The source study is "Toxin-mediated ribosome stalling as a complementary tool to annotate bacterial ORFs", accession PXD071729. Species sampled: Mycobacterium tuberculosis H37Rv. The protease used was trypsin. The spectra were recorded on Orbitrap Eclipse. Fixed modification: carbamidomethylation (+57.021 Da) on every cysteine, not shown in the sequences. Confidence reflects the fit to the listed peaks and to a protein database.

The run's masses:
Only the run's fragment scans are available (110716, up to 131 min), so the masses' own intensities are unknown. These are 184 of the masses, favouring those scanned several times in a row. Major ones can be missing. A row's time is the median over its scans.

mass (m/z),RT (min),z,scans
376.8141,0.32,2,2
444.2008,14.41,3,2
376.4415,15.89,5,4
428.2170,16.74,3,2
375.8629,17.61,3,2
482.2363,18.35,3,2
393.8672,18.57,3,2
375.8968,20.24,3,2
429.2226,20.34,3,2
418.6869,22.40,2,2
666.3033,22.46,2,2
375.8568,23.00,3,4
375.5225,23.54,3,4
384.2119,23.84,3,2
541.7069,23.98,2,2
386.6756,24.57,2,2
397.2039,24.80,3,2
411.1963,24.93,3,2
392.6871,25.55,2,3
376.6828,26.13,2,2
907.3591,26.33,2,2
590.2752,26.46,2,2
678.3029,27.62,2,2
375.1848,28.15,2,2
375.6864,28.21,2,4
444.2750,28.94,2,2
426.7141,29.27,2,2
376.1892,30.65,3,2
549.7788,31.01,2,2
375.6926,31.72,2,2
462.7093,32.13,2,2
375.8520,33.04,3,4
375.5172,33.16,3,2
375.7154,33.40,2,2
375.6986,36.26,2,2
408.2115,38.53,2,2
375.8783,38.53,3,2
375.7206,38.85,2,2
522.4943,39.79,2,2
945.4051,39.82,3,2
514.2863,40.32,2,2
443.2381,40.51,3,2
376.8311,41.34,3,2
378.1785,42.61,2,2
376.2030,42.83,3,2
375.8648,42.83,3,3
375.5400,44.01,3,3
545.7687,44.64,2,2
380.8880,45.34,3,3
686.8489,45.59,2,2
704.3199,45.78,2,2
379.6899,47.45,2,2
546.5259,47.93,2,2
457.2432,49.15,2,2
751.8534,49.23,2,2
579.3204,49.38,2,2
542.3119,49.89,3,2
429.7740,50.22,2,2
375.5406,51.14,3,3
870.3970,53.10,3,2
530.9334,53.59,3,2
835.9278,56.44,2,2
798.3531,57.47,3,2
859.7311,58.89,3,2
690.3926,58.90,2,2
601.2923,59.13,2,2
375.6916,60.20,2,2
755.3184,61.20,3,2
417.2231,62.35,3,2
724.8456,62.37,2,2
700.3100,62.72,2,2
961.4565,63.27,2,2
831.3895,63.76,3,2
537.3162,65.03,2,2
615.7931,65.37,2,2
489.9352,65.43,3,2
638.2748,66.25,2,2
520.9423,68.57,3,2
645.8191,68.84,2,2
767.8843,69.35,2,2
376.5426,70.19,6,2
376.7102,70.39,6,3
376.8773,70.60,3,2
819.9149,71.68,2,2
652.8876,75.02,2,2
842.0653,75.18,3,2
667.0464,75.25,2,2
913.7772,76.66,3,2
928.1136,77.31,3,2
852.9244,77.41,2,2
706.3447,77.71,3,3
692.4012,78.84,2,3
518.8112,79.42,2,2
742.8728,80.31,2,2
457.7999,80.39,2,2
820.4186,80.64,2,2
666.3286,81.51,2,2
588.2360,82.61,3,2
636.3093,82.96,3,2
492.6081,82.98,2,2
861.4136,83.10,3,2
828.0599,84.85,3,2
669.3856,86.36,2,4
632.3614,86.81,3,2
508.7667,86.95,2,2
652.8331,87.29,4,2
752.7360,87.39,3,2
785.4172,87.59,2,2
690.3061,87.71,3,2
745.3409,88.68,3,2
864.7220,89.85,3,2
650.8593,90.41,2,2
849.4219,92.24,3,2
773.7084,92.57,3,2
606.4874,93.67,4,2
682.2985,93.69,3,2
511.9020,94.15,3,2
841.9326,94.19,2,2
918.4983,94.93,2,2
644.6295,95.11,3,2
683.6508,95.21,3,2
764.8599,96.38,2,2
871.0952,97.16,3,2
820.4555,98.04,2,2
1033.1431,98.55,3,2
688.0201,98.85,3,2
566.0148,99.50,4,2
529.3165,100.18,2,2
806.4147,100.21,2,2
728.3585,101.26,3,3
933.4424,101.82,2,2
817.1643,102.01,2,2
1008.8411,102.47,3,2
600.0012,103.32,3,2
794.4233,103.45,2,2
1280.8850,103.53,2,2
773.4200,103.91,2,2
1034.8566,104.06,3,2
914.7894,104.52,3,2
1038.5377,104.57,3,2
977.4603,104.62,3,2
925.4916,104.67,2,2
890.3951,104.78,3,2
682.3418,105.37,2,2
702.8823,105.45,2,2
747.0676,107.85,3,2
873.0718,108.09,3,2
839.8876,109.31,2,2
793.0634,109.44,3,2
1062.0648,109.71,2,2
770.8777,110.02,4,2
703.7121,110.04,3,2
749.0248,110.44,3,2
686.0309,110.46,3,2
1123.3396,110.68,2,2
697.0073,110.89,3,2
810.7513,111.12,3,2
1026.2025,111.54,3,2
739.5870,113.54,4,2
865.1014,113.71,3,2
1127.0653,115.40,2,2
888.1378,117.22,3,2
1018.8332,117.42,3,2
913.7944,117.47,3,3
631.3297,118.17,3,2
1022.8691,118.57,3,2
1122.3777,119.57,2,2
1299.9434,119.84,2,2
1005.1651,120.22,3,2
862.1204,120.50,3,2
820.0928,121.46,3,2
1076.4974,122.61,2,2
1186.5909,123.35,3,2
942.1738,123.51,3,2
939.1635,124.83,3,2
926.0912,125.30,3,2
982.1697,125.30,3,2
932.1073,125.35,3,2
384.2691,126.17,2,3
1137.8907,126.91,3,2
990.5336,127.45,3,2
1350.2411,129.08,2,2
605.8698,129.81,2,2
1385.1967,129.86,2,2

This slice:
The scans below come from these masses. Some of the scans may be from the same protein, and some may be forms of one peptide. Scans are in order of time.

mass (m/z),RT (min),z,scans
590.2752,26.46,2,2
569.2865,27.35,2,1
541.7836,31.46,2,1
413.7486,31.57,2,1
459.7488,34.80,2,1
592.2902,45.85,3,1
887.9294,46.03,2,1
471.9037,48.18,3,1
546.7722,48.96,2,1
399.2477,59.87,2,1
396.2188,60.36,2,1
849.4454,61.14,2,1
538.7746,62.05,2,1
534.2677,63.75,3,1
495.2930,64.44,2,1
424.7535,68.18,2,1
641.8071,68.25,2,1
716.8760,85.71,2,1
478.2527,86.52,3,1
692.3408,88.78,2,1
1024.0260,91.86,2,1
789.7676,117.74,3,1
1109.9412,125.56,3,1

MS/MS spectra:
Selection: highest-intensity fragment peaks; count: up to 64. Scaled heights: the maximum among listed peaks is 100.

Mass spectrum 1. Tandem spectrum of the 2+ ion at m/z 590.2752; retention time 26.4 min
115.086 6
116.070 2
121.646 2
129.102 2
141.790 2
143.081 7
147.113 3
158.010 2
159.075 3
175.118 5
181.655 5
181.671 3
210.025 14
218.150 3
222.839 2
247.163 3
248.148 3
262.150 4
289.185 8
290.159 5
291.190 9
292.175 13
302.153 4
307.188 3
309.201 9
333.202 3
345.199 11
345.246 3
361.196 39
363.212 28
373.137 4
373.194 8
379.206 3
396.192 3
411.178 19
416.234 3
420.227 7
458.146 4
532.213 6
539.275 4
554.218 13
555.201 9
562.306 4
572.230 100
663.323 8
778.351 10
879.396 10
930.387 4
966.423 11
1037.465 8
Fragment annotation:
115.086  a2+
143.081  b2+
175.118  y1+
262.150  y2+
663.323  y5+
778.351  y6+
879.396  y7+
966.423  y8+
1037.465  y9+
First choice: AAASTDCQISR
P(correct): 0.99
Source protein: Probable fatty-acid-CoA ligase FadD34 (Fatty-acid-CoA synthetase) (Fatty-acid-CoA synthase) (fadD34, L7N699)

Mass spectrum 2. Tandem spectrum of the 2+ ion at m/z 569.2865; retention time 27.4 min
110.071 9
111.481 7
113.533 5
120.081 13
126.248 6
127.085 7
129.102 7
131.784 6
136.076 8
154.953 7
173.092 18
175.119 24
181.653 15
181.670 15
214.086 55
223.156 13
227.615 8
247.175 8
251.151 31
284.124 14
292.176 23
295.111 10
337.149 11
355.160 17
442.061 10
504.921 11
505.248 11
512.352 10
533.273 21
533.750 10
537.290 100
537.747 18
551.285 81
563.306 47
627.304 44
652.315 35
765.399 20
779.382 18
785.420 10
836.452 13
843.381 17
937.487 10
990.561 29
Fragment annotation:
110.071  imm H
173.092  a2+
175.119  y1+
284.124  b3-H2O+
355.160  b4-H2O+
537.290  y4+
652.315  y5+
765.399  y6+
937.487  y8+
First choice: EATAIDPQHR
P(correct): 0.99
Source protein: Mycolipanoate synthase (msl3, A0A089QRB9)

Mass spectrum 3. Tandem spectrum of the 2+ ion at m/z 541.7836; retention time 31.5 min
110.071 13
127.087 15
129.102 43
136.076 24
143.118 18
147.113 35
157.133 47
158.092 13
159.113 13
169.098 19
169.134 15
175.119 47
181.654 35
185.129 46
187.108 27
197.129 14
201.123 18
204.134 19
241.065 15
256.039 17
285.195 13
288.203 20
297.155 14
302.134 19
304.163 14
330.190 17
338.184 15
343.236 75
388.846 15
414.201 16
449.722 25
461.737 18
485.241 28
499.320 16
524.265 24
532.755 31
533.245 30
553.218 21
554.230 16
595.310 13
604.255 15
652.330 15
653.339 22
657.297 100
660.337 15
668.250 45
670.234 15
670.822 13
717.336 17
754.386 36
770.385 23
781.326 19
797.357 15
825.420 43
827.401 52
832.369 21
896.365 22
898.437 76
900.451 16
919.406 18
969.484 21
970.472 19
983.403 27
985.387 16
Fragment annotation:
110.071  imm H
157.133  a2+
158.092  y1-NH3+
175.119  y1+
185.129  b2+
304.163  y2+
414.201  y7++
449.722  y8++
485.241  y9++
657.297  y5+
770.385  y6+
827.401  y7+
898.437  y8+
969.484  y9+
First choice: LAAGISEHER
P(correct): 0.99
Source protein: Mycolipanoate synthase (msl3, A0A089QRB9)
Likely also present: VSDLDAM[+15.9949]CR/2 at m/z 541.73, with b2+ 187.108, b3+ 302.134, y4+ 553.218, y5+ 668.250, y7+ 896.365

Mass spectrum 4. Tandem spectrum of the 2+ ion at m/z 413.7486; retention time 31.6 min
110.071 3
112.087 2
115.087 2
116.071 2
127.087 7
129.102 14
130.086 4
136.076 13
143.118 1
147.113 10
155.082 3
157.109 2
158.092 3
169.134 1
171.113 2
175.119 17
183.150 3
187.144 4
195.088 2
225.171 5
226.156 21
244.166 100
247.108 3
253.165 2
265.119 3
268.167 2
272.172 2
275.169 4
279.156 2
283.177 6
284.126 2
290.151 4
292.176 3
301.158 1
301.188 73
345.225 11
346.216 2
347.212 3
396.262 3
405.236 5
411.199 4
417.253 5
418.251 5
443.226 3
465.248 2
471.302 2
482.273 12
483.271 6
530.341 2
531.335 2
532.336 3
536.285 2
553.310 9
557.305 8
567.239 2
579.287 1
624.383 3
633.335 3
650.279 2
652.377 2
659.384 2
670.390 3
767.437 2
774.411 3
Fragment annotation:
112.087  imm R-NH3
157.109  y1-H2O+
158.092  y1-NH3+
175.119  y1+
253.165  b2-NH3+
279.156  y5++
345.225  y3+
405.236  parent-NH3++
443.226  y4-NH3+
465.248  b4-NH3+
482.273  b4+
536.285  b5-NH3+
553.310  b5+
557.305  y5+
624.383  a6+
652.377  b6+
670.390  y6+
First choice: RLPDAVR
P(correct): 0.99
Source protein: Mycolipanoate synthase (msl3, A0A089QRB9)

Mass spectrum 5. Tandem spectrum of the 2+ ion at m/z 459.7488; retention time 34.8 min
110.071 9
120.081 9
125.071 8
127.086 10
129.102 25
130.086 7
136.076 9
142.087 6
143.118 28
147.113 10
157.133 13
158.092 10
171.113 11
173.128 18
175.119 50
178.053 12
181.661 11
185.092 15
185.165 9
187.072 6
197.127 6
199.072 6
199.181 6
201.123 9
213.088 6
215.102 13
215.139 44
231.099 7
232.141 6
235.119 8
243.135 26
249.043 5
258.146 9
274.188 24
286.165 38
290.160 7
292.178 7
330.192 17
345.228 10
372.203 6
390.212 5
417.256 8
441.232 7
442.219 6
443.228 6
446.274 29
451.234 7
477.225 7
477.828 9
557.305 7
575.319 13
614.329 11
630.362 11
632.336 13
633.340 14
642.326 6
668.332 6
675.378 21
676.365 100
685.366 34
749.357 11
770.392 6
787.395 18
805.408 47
Fragment annotation:
158.092  y1-NH3+
175.119  y1+
215.139  a2+
243.135  b2+
345.228  y3+
446.274  y4+
451.234  parent-NH3++
557.305  y5-H2O+
575.319  y5+
676.365  y6+
787.395  y7-H2O+
805.408  y7+
First choice: IETETGIR
P(correct): 0.99
Source protein: Mycolipanoate synthase (msl3, A0A089QRB9) (or a close relative)

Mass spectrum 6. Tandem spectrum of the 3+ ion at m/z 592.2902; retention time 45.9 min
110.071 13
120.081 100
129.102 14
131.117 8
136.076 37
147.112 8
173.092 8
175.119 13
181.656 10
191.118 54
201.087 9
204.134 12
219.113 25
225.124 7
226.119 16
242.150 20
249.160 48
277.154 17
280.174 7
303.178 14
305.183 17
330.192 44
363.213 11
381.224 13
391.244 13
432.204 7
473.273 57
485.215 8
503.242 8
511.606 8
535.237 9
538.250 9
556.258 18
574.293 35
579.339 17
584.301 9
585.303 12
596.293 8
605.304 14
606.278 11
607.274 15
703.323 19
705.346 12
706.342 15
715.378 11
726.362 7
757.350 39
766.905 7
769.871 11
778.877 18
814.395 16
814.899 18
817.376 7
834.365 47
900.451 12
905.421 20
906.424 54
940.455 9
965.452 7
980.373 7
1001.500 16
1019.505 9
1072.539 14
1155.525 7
Fragment annotation:
110.071  imm H
120.081  imm F
129.102  y1-H2O+
147.112  y1+
191.118  a2+
204.134  y2+
219.113  b2+
305.183  y3+
473.273  y5+
485.215  internal EAFH
584.301  y6-NH3+
596.293  y12-H2O++
605.304  y12++
703.323  b6+
705.346  y14-H2O++
715.378  y7+
769.871  y15-H2O++
778.877  y15++
814.395  y16++
814.899  y16++ isotope
900.451  y9+
1001.500  y10+
1072.539  y11+
First choice: FAEAFHATGQNQPATGK
P(correct): 0.99
Source protein: Mycolipanoate synthase (msl3, A0A089QRB9)

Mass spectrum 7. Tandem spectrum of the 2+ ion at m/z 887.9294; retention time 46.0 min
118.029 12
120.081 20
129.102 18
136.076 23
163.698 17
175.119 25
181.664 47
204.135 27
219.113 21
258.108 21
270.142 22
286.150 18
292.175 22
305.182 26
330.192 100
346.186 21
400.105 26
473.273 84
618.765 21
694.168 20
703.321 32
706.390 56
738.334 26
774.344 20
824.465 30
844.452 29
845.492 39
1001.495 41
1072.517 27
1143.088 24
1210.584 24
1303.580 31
The same neutral mass as scan 6, in a different charge state and at about the same time. The peaks in common include that scan's b2+, b6+, y2+, y3+, y5+ and y10+.
Fragment annotation:
120.081  imm F
129.102  y1-H2O+
204.135  y2+
219.113  b2+
305.182  y3+
473.273  y5+
703.321  b6+
774.344  b7+
1001.495  y10+
First choice: FAEAFHATGQNQPATGK
P(correct): 0.90
Source protein: Mycolipanoate synthase (msl3, A0A089QRB9)

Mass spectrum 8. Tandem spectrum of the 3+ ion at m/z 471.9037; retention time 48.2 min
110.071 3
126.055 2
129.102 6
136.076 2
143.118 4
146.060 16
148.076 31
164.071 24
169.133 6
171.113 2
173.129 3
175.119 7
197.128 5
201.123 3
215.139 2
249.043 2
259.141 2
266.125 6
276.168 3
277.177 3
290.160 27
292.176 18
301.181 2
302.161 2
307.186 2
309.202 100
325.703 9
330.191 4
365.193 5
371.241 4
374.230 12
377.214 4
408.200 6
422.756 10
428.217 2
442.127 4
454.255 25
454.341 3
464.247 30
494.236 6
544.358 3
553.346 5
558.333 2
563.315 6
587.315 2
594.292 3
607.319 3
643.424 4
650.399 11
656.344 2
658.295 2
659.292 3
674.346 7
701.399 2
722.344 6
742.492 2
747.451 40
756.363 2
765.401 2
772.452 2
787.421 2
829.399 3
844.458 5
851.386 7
Fragment annotation:
110.071  imm H
175.119  y1+
259.141  y2-NH3+
266.125  b3+
276.168  y2+
365.193  b4+
377.214  y3+
464.247  y4+
494.236  b5+
563.315  y5+
607.319  b6+
674.346  y6-H2O+
722.344  b7+
851.386  b8+
First choice: GAHVELDEVSTTR
P(correct): 0.99
Source protein: Diacylglycerol kinase (dagK, P9WP29)

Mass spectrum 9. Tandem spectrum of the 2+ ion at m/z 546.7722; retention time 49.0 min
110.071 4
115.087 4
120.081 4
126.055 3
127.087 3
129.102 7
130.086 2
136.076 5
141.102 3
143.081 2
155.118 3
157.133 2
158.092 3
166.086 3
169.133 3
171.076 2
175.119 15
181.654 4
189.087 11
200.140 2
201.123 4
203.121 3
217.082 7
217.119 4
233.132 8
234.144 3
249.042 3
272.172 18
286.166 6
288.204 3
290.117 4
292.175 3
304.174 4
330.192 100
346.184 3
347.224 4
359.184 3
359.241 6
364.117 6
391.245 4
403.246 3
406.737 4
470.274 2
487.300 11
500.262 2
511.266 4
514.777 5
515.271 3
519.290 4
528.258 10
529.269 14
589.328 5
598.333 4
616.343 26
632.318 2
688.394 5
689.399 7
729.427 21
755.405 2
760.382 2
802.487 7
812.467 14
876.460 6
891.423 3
Fragment annotation:
158.092  y1-NH3+
175.119  y1+
189.087  a2+
217.082  b2+
288.204  y2+
359.241  y3+
364.117  b3+
470.274  y4-NH3+
487.300  y4+
514.777  parent-CH4SO++
598.333  y5-H2O+
616.343  y5+
729.427  y6+
812.467  y7-CH4SO+
876.460  y7+
First choice: SEM[+15.9949]IEQALR
P(correct): 0.99
Source protein: Antitoxin Rv0298 (Rv0298, P9WJ09)

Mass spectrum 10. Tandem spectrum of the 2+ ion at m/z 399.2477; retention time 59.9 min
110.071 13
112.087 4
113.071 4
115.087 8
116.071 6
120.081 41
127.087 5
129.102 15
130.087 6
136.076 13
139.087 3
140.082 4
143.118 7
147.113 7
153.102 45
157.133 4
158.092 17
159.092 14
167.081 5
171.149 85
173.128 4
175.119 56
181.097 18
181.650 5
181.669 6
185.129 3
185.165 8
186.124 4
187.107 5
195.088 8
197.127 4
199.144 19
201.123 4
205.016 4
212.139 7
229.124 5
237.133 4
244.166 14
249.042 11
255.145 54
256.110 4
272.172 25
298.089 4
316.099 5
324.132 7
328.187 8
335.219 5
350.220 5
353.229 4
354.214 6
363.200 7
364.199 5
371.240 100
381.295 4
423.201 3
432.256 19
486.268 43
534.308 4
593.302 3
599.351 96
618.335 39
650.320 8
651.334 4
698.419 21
Fragment annotation:
112.087  imm R-NH3
158.092  y1-NH3+
171.149  a2+
175.119  y1+
197.127  internal VP
199.144  b2+
255.145  y2-NH3+
272.172  y2+
328.187  internal VLD
353.229  y3-H2O+
354.214  y3-NH3+
371.240  y3+
486.268  y4+
599.351  y5+
698.419  y6+
First choice: VVLDVPR
P(correct): 0.99
Source protein: Mycolipanoate synthase (msl3, A0A089QRB9)

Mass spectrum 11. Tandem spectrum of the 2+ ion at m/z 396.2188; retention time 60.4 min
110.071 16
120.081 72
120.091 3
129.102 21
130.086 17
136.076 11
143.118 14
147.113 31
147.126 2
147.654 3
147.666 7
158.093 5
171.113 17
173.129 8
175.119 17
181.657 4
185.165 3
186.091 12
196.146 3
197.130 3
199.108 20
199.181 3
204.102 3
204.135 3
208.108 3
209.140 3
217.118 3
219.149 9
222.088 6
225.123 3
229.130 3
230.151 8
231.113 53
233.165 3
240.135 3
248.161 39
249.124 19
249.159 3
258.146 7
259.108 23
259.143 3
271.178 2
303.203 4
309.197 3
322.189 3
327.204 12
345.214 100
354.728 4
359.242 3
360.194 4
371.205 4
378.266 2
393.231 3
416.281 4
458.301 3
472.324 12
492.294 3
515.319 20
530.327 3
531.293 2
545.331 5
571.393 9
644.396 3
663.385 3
Fragment annotation:
120.081  imm F
129.102  y1-H2O+
130.086  y1-NH3+
143.118  internal GL-CO
147.113  y1+
171.113  internal GL
199.108  internal PT
230.151  y2-H2O+
248.161  y2+
249.124  a2+
249.159  y5-H2O++
259.108  b2-H2O+
327.204  y3-H2O+
345.214  y3+
458.301  y4+
515.319  y5+
First choice: EFGLPTK
P(correct): 0.99
Source protein: Diacylglycerol kinase (dagK, P9WP29)

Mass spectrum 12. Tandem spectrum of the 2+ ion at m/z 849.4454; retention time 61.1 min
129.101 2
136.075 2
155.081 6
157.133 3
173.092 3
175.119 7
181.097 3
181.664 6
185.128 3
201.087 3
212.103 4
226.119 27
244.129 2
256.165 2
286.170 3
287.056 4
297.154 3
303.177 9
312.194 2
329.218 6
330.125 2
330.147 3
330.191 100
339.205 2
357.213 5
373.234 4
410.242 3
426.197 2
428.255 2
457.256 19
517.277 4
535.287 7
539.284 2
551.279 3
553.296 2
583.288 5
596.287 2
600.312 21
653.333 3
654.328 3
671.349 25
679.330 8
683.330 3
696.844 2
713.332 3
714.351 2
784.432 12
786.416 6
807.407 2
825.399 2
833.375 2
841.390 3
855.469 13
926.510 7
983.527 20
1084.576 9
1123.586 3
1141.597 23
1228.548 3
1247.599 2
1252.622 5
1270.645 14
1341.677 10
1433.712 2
Fragment annotation:
155.081  b2-H2O+
157.133  internal AL-CO
173.092  b2+
175.119  y1+
185.128  internal AL
201.087  internal AE
226.119  b3-H2O+
244.129  b3+
256.165  internal ALA
303.177  y3+
329.218  a4+
339.205  b4-H2O+
357.213  b4+
410.242  b5-H2O+
426.197  internal PAEGA
428.255  b5+
539.284  b6-H2O+
583.288  y6-NH3+
600.312  y6+
653.333  y7-H2O+
654.328  y7-NH3+
671.349  y7+
784.432  y8+
855.469  y9+
926.510  y10+
983.527  y11+
1084.576  y12+
1123.586  y13-H2O+
1141.597  y13+
1252.622  y14-H2O+
1270.645  y14+
1341.677  y15+
First choice: ATALAEGTGAAIAPAEGAR
P(correct): 0.99
Source protein: Mycolipanoate synthase (msl3, A0A089QRB9)

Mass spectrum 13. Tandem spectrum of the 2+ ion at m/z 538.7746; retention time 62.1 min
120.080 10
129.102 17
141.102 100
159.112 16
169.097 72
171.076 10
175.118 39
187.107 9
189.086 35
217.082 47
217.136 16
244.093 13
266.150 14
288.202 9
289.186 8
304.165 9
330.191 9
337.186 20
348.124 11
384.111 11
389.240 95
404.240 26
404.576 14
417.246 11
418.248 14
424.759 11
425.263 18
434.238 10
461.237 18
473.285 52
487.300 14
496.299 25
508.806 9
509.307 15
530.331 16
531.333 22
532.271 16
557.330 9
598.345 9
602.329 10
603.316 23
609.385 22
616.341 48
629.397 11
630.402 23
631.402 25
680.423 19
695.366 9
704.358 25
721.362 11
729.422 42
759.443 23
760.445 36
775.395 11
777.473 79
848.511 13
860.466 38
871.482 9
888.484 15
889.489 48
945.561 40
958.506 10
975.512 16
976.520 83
Compared with scan 9, this peptide measures about 16.00 Da lighter. Recurring here: scan 9's b2+, y1+, y2+, y4+, y5+ and y6+. Moved by the same mass: scan 9's b3+ to 348.124, y7+ to 860.466.
Fragment annotation:
175.118  y1+
189.086  a2+
217.082  b2+
288.202  y2+
348.124  b3+
487.300  y4+
616.341  y5+
729.422  y6+
860.466  y7+
First choice: SEMIEQALR
P(correct): 0.99
Source protein: Antitoxin Rv0298 (Rv0298, P9WJ09)

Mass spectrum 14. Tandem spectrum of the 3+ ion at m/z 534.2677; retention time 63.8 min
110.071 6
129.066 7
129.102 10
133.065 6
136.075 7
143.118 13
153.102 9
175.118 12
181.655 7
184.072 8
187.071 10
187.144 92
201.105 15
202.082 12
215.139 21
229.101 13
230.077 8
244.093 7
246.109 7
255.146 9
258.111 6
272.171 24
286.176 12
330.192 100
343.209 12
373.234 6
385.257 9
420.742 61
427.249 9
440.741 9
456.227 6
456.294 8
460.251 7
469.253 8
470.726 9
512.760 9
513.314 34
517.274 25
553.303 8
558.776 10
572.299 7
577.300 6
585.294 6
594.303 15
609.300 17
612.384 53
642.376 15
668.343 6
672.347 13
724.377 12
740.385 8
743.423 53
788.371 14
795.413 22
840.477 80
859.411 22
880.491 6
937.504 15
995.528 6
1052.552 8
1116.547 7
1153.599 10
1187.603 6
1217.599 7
Fragment annotation:
110.071  imm H
129.066  b2+
136.075  imm Y
175.118  y1+
244.093  internal GEG
255.146  y2-NH3+
258.111  b3+
272.171  y2+
343.209  y3+
440.741  y7++
456.294  y4+
460.251  y8-H2O++
469.253  y8++
585.294  y10-H2O++
594.303  y10++
642.376  y5+
672.347  y12++
743.423  y6+
880.491  y7+
937.504  y8+
1187.603  y10+
First choice: AGEGVSYGHTWIAPR
P(correct): 0.99
Source protein: Alanine racemase (alr, P9WQA9)
Likely also present: TIAVTGSIATDHLM[+15.9949]R/3 at m/z 534.62, with b2+ 215.139, b3+ 286.176, y4+ 572.299, y6+ 788.371, y7+ 859.411, y10+ 1116.547, y11+ 1217.599

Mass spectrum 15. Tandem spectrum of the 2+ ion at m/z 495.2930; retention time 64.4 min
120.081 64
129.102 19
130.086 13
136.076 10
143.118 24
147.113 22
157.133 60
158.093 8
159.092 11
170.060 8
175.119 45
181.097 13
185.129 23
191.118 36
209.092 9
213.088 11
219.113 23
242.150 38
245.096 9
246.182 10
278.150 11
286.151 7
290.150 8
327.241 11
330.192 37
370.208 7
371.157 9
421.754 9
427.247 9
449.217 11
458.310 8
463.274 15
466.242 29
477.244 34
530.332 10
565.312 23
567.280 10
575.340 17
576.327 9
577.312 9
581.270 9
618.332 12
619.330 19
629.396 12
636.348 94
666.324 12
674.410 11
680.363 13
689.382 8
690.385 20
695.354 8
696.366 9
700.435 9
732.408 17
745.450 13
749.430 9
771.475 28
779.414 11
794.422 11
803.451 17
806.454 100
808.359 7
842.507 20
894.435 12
Fragment annotation:
120.081  imm F
129.102  y1-H2O+
130.086  y1-NH3+
147.113  y1+
191.118  a2+
219.113  b2+
290.150  b3+
370.208  internal AAVQ
421.754  y9++
530.332  y5+
629.396  y6+
700.435  y7+
771.475  y8+
842.507  y9+
First choice: FAAAVQAALK
P(correct): 0.99
Source protein: Mycolipanoate synthase (msl3, A0A089QRB9)
Likely also present: ALGIAVYQR/2 at m/z 495.79, with y1+ 175.119, b2+ 185.129, b3+ 242.150, y3+ 466.242, y4+ 565.312, y5+ 636.348, y6+ 749.430, y7+ 806.454

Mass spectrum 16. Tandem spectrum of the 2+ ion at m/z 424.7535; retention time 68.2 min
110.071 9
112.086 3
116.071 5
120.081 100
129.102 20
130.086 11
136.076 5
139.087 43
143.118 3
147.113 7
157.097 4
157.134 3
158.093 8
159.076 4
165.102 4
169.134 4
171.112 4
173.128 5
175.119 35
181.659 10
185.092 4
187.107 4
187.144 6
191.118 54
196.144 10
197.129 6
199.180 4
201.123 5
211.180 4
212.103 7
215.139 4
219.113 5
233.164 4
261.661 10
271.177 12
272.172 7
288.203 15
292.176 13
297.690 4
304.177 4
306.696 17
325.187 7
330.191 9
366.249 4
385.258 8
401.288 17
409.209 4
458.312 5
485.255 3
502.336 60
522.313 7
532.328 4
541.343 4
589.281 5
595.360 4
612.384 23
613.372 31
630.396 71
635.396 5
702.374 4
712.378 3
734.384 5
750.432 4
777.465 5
Fragment annotation:
112.086  imm R-NH3
120.081  imm F
158.093  y1-NH3+
175.119  y1+
187.144  internal TL-CO
191.118  a2+
197.129  internal TL-H2O
215.139  internal TL
219.113  b2+
271.177  y2-NH3+
288.203  y2+
306.696  y5-H2O++
401.288  y3+
502.336  y4+
612.384  y5-H2O+
613.372  y5-NH3+
630.396  y5+
777.465  y6+
First choice: AFQTLLR
P(correct): 0.99
Source protein: Mycolipanoate synthase (msl3, A0A089QRB9)

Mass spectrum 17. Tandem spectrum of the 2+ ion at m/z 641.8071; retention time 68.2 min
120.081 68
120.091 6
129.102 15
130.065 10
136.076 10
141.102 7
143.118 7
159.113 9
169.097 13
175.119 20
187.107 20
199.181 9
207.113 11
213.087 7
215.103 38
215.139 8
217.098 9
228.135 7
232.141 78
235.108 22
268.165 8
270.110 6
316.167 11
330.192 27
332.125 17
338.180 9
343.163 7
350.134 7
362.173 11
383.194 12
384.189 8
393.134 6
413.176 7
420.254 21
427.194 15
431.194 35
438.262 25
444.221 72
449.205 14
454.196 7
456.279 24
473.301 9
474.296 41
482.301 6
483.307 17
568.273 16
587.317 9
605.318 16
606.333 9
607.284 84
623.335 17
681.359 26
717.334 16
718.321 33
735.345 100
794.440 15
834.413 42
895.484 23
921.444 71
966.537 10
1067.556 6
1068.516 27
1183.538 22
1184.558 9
Fragment annotation:
120.081  imm F
136.076  imm Y
175.119  y1+
187.107  a2+
207.113  internal FS-CO
213.087  internal PD
215.103  b2+
217.098  internal FS-H2O
228.135  internal VQ
232.141  y2+
235.108  internal FS
270.110  internal PDG
332.125  internal DFS-H2O
350.134  internal DFS
362.173  b3+
427.194  y4-NH3+
431.194  b4-H2O+
444.221  y4+
449.205  b4+
607.284  y5+
717.334  y6-H2O+
718.321  y6-NH3+
735.345  y6+
834.413  y7+
921.444  y8+
1068.516  y9+
1183.538  y10+
First choice: VDFSVQYPDGR
P(correct): 0.99
Source protein: Mycolipanoate synthase (msl3, A0A089QRB9)

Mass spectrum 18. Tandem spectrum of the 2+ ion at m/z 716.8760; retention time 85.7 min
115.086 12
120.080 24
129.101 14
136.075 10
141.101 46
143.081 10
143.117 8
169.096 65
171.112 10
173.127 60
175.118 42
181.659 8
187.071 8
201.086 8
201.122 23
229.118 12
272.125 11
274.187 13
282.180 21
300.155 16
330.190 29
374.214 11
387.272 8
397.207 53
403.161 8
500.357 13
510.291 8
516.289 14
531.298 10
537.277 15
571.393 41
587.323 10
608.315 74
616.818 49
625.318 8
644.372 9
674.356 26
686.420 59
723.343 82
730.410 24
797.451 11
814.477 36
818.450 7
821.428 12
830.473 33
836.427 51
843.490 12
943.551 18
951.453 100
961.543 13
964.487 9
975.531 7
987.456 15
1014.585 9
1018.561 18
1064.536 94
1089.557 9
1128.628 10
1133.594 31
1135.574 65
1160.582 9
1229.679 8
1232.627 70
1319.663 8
Fragment annotation:
136.075  imm Y
141.101  internal PA-CO
169.096  internal PA
173.127  a2+
175.118  y1+
187.071  internal DA
201.122  b2+
229.118  internal LD
282.180  internal PAL
300.155  internal ALD
374.214  y3+
397.207  internal PALD
510.291  internal PALDI
537.277  y4+
608.315  y5+
616.818  y11++
625.318  internal PALDID
723.343  y6+
836.427  y7+
951.453  y8+
1064.536  y9+
1135.574  y10+
1232.627  y11+
First choice: TVPALDIDAYAQR
P(correct): 0.99
Source protein: Antitoxin Rv0298 (Rv0298, P9WJ09)

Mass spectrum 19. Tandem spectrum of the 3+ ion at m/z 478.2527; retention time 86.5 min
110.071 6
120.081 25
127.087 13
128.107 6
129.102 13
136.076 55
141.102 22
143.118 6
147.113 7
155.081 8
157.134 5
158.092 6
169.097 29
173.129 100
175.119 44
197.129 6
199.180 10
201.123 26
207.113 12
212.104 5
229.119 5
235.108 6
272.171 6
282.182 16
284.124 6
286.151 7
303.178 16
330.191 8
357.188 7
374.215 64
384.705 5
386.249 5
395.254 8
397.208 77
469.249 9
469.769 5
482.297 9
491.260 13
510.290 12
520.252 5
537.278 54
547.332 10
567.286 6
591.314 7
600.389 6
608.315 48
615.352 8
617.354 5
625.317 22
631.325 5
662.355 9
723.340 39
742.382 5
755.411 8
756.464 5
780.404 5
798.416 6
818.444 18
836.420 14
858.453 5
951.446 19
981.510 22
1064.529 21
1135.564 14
The same neutral mass as scan 18, in a different charge state. The peaks in common include that scan's y3+, y4+, y5+, y6+, y7+, y8+, y9+ and y10+.
Fragment annotation:
136.076  imm Y
141.102  internal PA-CO
158.092  y1-NH3+
169.097  internal PA
173.129  a2+
175.119  y1+
197.129  internal VP
201.123  b2+
207.113  internal AY-CO
229.119  internal LD
235.108  internal AY
282.182  internal PAL
286.151  y2-NH3+
303.178  y2+
357.188  y3-NH3+
374.215  y3+
397.208  internal PALD
482.297  b5+
510.290  internal PALDI
520.252  y4-NH3+
537.278  y4+
608.315  y5+
625.317  internal PALDID
723.340  y6+
836.420  y7+
951.446  y8+
1064.529  y9+
1135.564  y10+
First choice: TVPALDIDAYAQR
P(correct): 0.99
Source protein: Antitoxin Rv0298 (Rv0298, P9WJ09)

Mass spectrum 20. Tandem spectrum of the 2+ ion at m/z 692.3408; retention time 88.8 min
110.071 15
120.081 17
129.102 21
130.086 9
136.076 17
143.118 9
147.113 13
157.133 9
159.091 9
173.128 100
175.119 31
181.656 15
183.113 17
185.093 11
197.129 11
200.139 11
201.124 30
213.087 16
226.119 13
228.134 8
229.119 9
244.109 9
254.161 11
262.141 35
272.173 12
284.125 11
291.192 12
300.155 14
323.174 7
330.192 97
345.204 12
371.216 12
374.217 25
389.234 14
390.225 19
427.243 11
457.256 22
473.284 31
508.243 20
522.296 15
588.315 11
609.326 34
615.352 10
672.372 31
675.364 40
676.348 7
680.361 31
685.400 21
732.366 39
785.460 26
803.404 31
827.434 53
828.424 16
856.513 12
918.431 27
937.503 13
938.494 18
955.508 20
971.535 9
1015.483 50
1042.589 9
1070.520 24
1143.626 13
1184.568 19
Fragment annotation: none
First choice: no confident match
Some peaks fit a peptide that may have been co-isolated: GWGSTMVLTEPDAGSDVGAAR/3 at m/z 692.99, with y1+ 175.119, b2+ 244.109, y4+ 374.217, y5+ 473.284, y8+ 732.366, y9+ 803.404, y10+ 918.431, y11+ 1015.483

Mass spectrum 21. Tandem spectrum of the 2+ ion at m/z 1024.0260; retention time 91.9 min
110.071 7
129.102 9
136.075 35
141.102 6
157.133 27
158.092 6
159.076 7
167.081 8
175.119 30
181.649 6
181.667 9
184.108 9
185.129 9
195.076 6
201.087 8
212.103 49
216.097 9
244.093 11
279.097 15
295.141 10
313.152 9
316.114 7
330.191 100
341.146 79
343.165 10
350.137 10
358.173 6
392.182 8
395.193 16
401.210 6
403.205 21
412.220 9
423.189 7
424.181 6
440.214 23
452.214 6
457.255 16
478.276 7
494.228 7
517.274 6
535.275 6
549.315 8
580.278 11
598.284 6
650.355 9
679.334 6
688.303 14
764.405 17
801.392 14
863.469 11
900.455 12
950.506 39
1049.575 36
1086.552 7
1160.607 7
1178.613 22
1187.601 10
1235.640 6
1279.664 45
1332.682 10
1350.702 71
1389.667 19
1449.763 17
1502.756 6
Fragment annotation:
129.102  a2+
158.092  y1-NH3+
175.119  y1+
295.141  internal TPN-H2O
313.152  internal TPN
341.146  internal PNE
440.214  internal PNEV
452.214  b5-NH3+
478.276  y4+
549.315  y5+
580.278  b6-H2O+
598.284  b6+
650.355  y6+
679.334  b7-H2O+
764.405  y7+
863.469  y8+
950.506  y9+
1049.575  y10+
1160.607  y11-H2O+
1178.613  y11+
1279.664  y12+
1332.682  y13-H2O+
1350.702  y13+
1449.763  y14+
First choice: VGTPNEVATEVSVNTAFGVR
P(correct): 0.99
Source protein: 3-isopropylmalate dehydrogenase (leuB, P9WKK9)

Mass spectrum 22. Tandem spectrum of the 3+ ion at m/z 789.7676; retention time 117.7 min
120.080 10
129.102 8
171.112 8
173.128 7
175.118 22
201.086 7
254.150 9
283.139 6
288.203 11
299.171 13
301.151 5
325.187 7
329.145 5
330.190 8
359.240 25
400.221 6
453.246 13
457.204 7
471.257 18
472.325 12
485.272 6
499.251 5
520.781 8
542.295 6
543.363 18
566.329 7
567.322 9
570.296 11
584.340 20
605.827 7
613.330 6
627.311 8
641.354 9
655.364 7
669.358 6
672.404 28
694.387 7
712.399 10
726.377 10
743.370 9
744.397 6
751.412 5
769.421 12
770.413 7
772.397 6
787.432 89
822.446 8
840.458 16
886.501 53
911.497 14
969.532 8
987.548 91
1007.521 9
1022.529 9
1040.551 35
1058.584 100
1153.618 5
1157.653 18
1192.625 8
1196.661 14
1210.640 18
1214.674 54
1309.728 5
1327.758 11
Fragment annotation:
171.112  b2+
175.118  y1+
201.086  internal AE
283.139  internal AQT-H2O
288.203  y2+
299.171  b3+
301.151  internal AQT
329.145  internal GAAE
359.240  y3+
400.221  b4+
453.246  b5-H2O+
471.257  b5+
472.325  y4+
485.272  y9-H2O++
543.363  y5+
566.329  b6-H2O+
584.340  b6+
672.404  y6+
694.387  b8-H2O+
712.399  b8+
751.412  b9-H2O+
769.421  b9+
787.432  y7+
822.446  b10-H2O+
840.458  b10+
886.501  y8+
911.497  b11+
969.532  y9-H2O+
987.548  y9+
1022.529  b12-H2O+
1058.584  y10+
1153.618  b13+
1157.653  y11+
1192.625  b14-H2O+
1196.661  y12-H2O+
1210.640  b14+
1214.674  y12+
1327.758  y13+
First choice: VAQTALGAGAAELGVATVDEALALR
P(correct): 0.99
Source protein: Alanine racemase (alr, P9WQA9)

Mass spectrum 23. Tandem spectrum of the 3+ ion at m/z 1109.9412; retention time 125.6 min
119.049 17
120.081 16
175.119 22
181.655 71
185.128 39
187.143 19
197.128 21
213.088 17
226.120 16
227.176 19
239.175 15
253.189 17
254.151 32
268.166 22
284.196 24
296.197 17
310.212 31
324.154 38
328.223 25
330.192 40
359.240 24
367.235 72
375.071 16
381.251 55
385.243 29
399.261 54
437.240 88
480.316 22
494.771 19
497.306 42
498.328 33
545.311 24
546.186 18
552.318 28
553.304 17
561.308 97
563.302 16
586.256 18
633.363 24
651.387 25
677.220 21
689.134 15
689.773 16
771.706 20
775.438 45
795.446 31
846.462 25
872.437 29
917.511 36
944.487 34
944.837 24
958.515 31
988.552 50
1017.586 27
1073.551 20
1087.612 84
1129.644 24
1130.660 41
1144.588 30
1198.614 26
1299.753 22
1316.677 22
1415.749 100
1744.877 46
Fragment annotation:
175.119  y1+
185.128  b2+
268.166  internal PVA
284.196  b3+
310.212  internal LPV
324.154  internal PPE
359.240  y3+
367.235  b4-H2O+
381.251  internal LPVA
385.243  b4+
437.240  internal LPPE
480.316  b5-H2O+
498.328  b5+
633.363  internal PPELPV
795.446  y7+
872.437  y16++
958.515  y8+
1144.588  y9+
1316.677  y11+
1415.749  y28++
First choice: LAVTLPPELPVAAAAAVPTASATAWYALHDLAR
P(correct): 0.90
Source protein: Mycolipanoate synthase (msl3, A0A089QRB9)

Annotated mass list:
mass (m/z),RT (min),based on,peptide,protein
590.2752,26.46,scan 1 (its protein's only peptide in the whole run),AAASTDCQISR,fadD34 (rests on one peptide)
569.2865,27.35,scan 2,EATAIDPQHR,msl3
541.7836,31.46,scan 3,LAAGISEHER,msl3
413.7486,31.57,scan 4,RLPDAVR,msl3
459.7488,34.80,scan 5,IETETGIR,msl3 (or a close relative)
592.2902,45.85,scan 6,FAEAFHATGQNQPATGK,msl3
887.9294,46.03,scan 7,FAEAFHATGQNQPATGK,msl3
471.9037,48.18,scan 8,GAHVELDEVSTTR,dagK
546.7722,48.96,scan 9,SEM[+15.9949]IEQALR,Rv0298
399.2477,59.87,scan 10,VVLDVPR,msl3
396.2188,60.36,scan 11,EFGLPTK,dagK
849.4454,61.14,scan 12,ATALAEGTGAAIAPAEGAR,msl3
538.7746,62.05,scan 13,SEMIEQALR,Rv0298
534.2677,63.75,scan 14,AGEGVSYGHTWIAPR,alr
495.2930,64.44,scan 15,FAAAVQAALK,msl3
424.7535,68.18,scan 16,AFQTLLR,msl3
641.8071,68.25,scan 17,VDFSVQYPDGR,msl3
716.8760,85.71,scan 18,TVPALDIDAYAQR,Rv0298
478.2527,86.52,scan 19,TVPALDIDAYAQR,Rv0298
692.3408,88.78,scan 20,unknown,-
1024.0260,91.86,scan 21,VGTPNEVATEVSVNTAFGVR,leuB
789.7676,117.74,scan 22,VAQTALGAGAAELGVATVDEALALR,alr
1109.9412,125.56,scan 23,LAVTLPPELPVAAAAAVPTASATAWYALHDLAR,msl3

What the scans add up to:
- Scans 2, 3, 4, 5, 6, 7, 10, 12, 15, 16, 17 and 23: 11 peptides of Mycolipanoate synthase (msl3, A0A089QRB9). These scans cover residues 88-97, 252-258, 786-795, 855-865, 1173-1182, 1503-1535, 1719-1725, 1927-1952, 1978-1994 and 2050-2057 of its 2085 residues. 1 of the peptides could also come from a close relative.
- Scans 8 and 11: 2 peptides of Diacylglycerol kinase (dagK, P9WP29). These scans cover residues 108-114 and 255-267 of its 309 residues.
- Scans 9, 13, 18 and 19: 2 peptides of Antitoxin Rv0298 (Rv0298, P9WJ09). These scans cover residues 30-38 and 53-65 of its 75 residues.
- Scans 14 and 22: 2 peptides of Alanine racemase (alr, P9WQA9). These scans cover residues 53-77 and 265-279 of its 384 residues.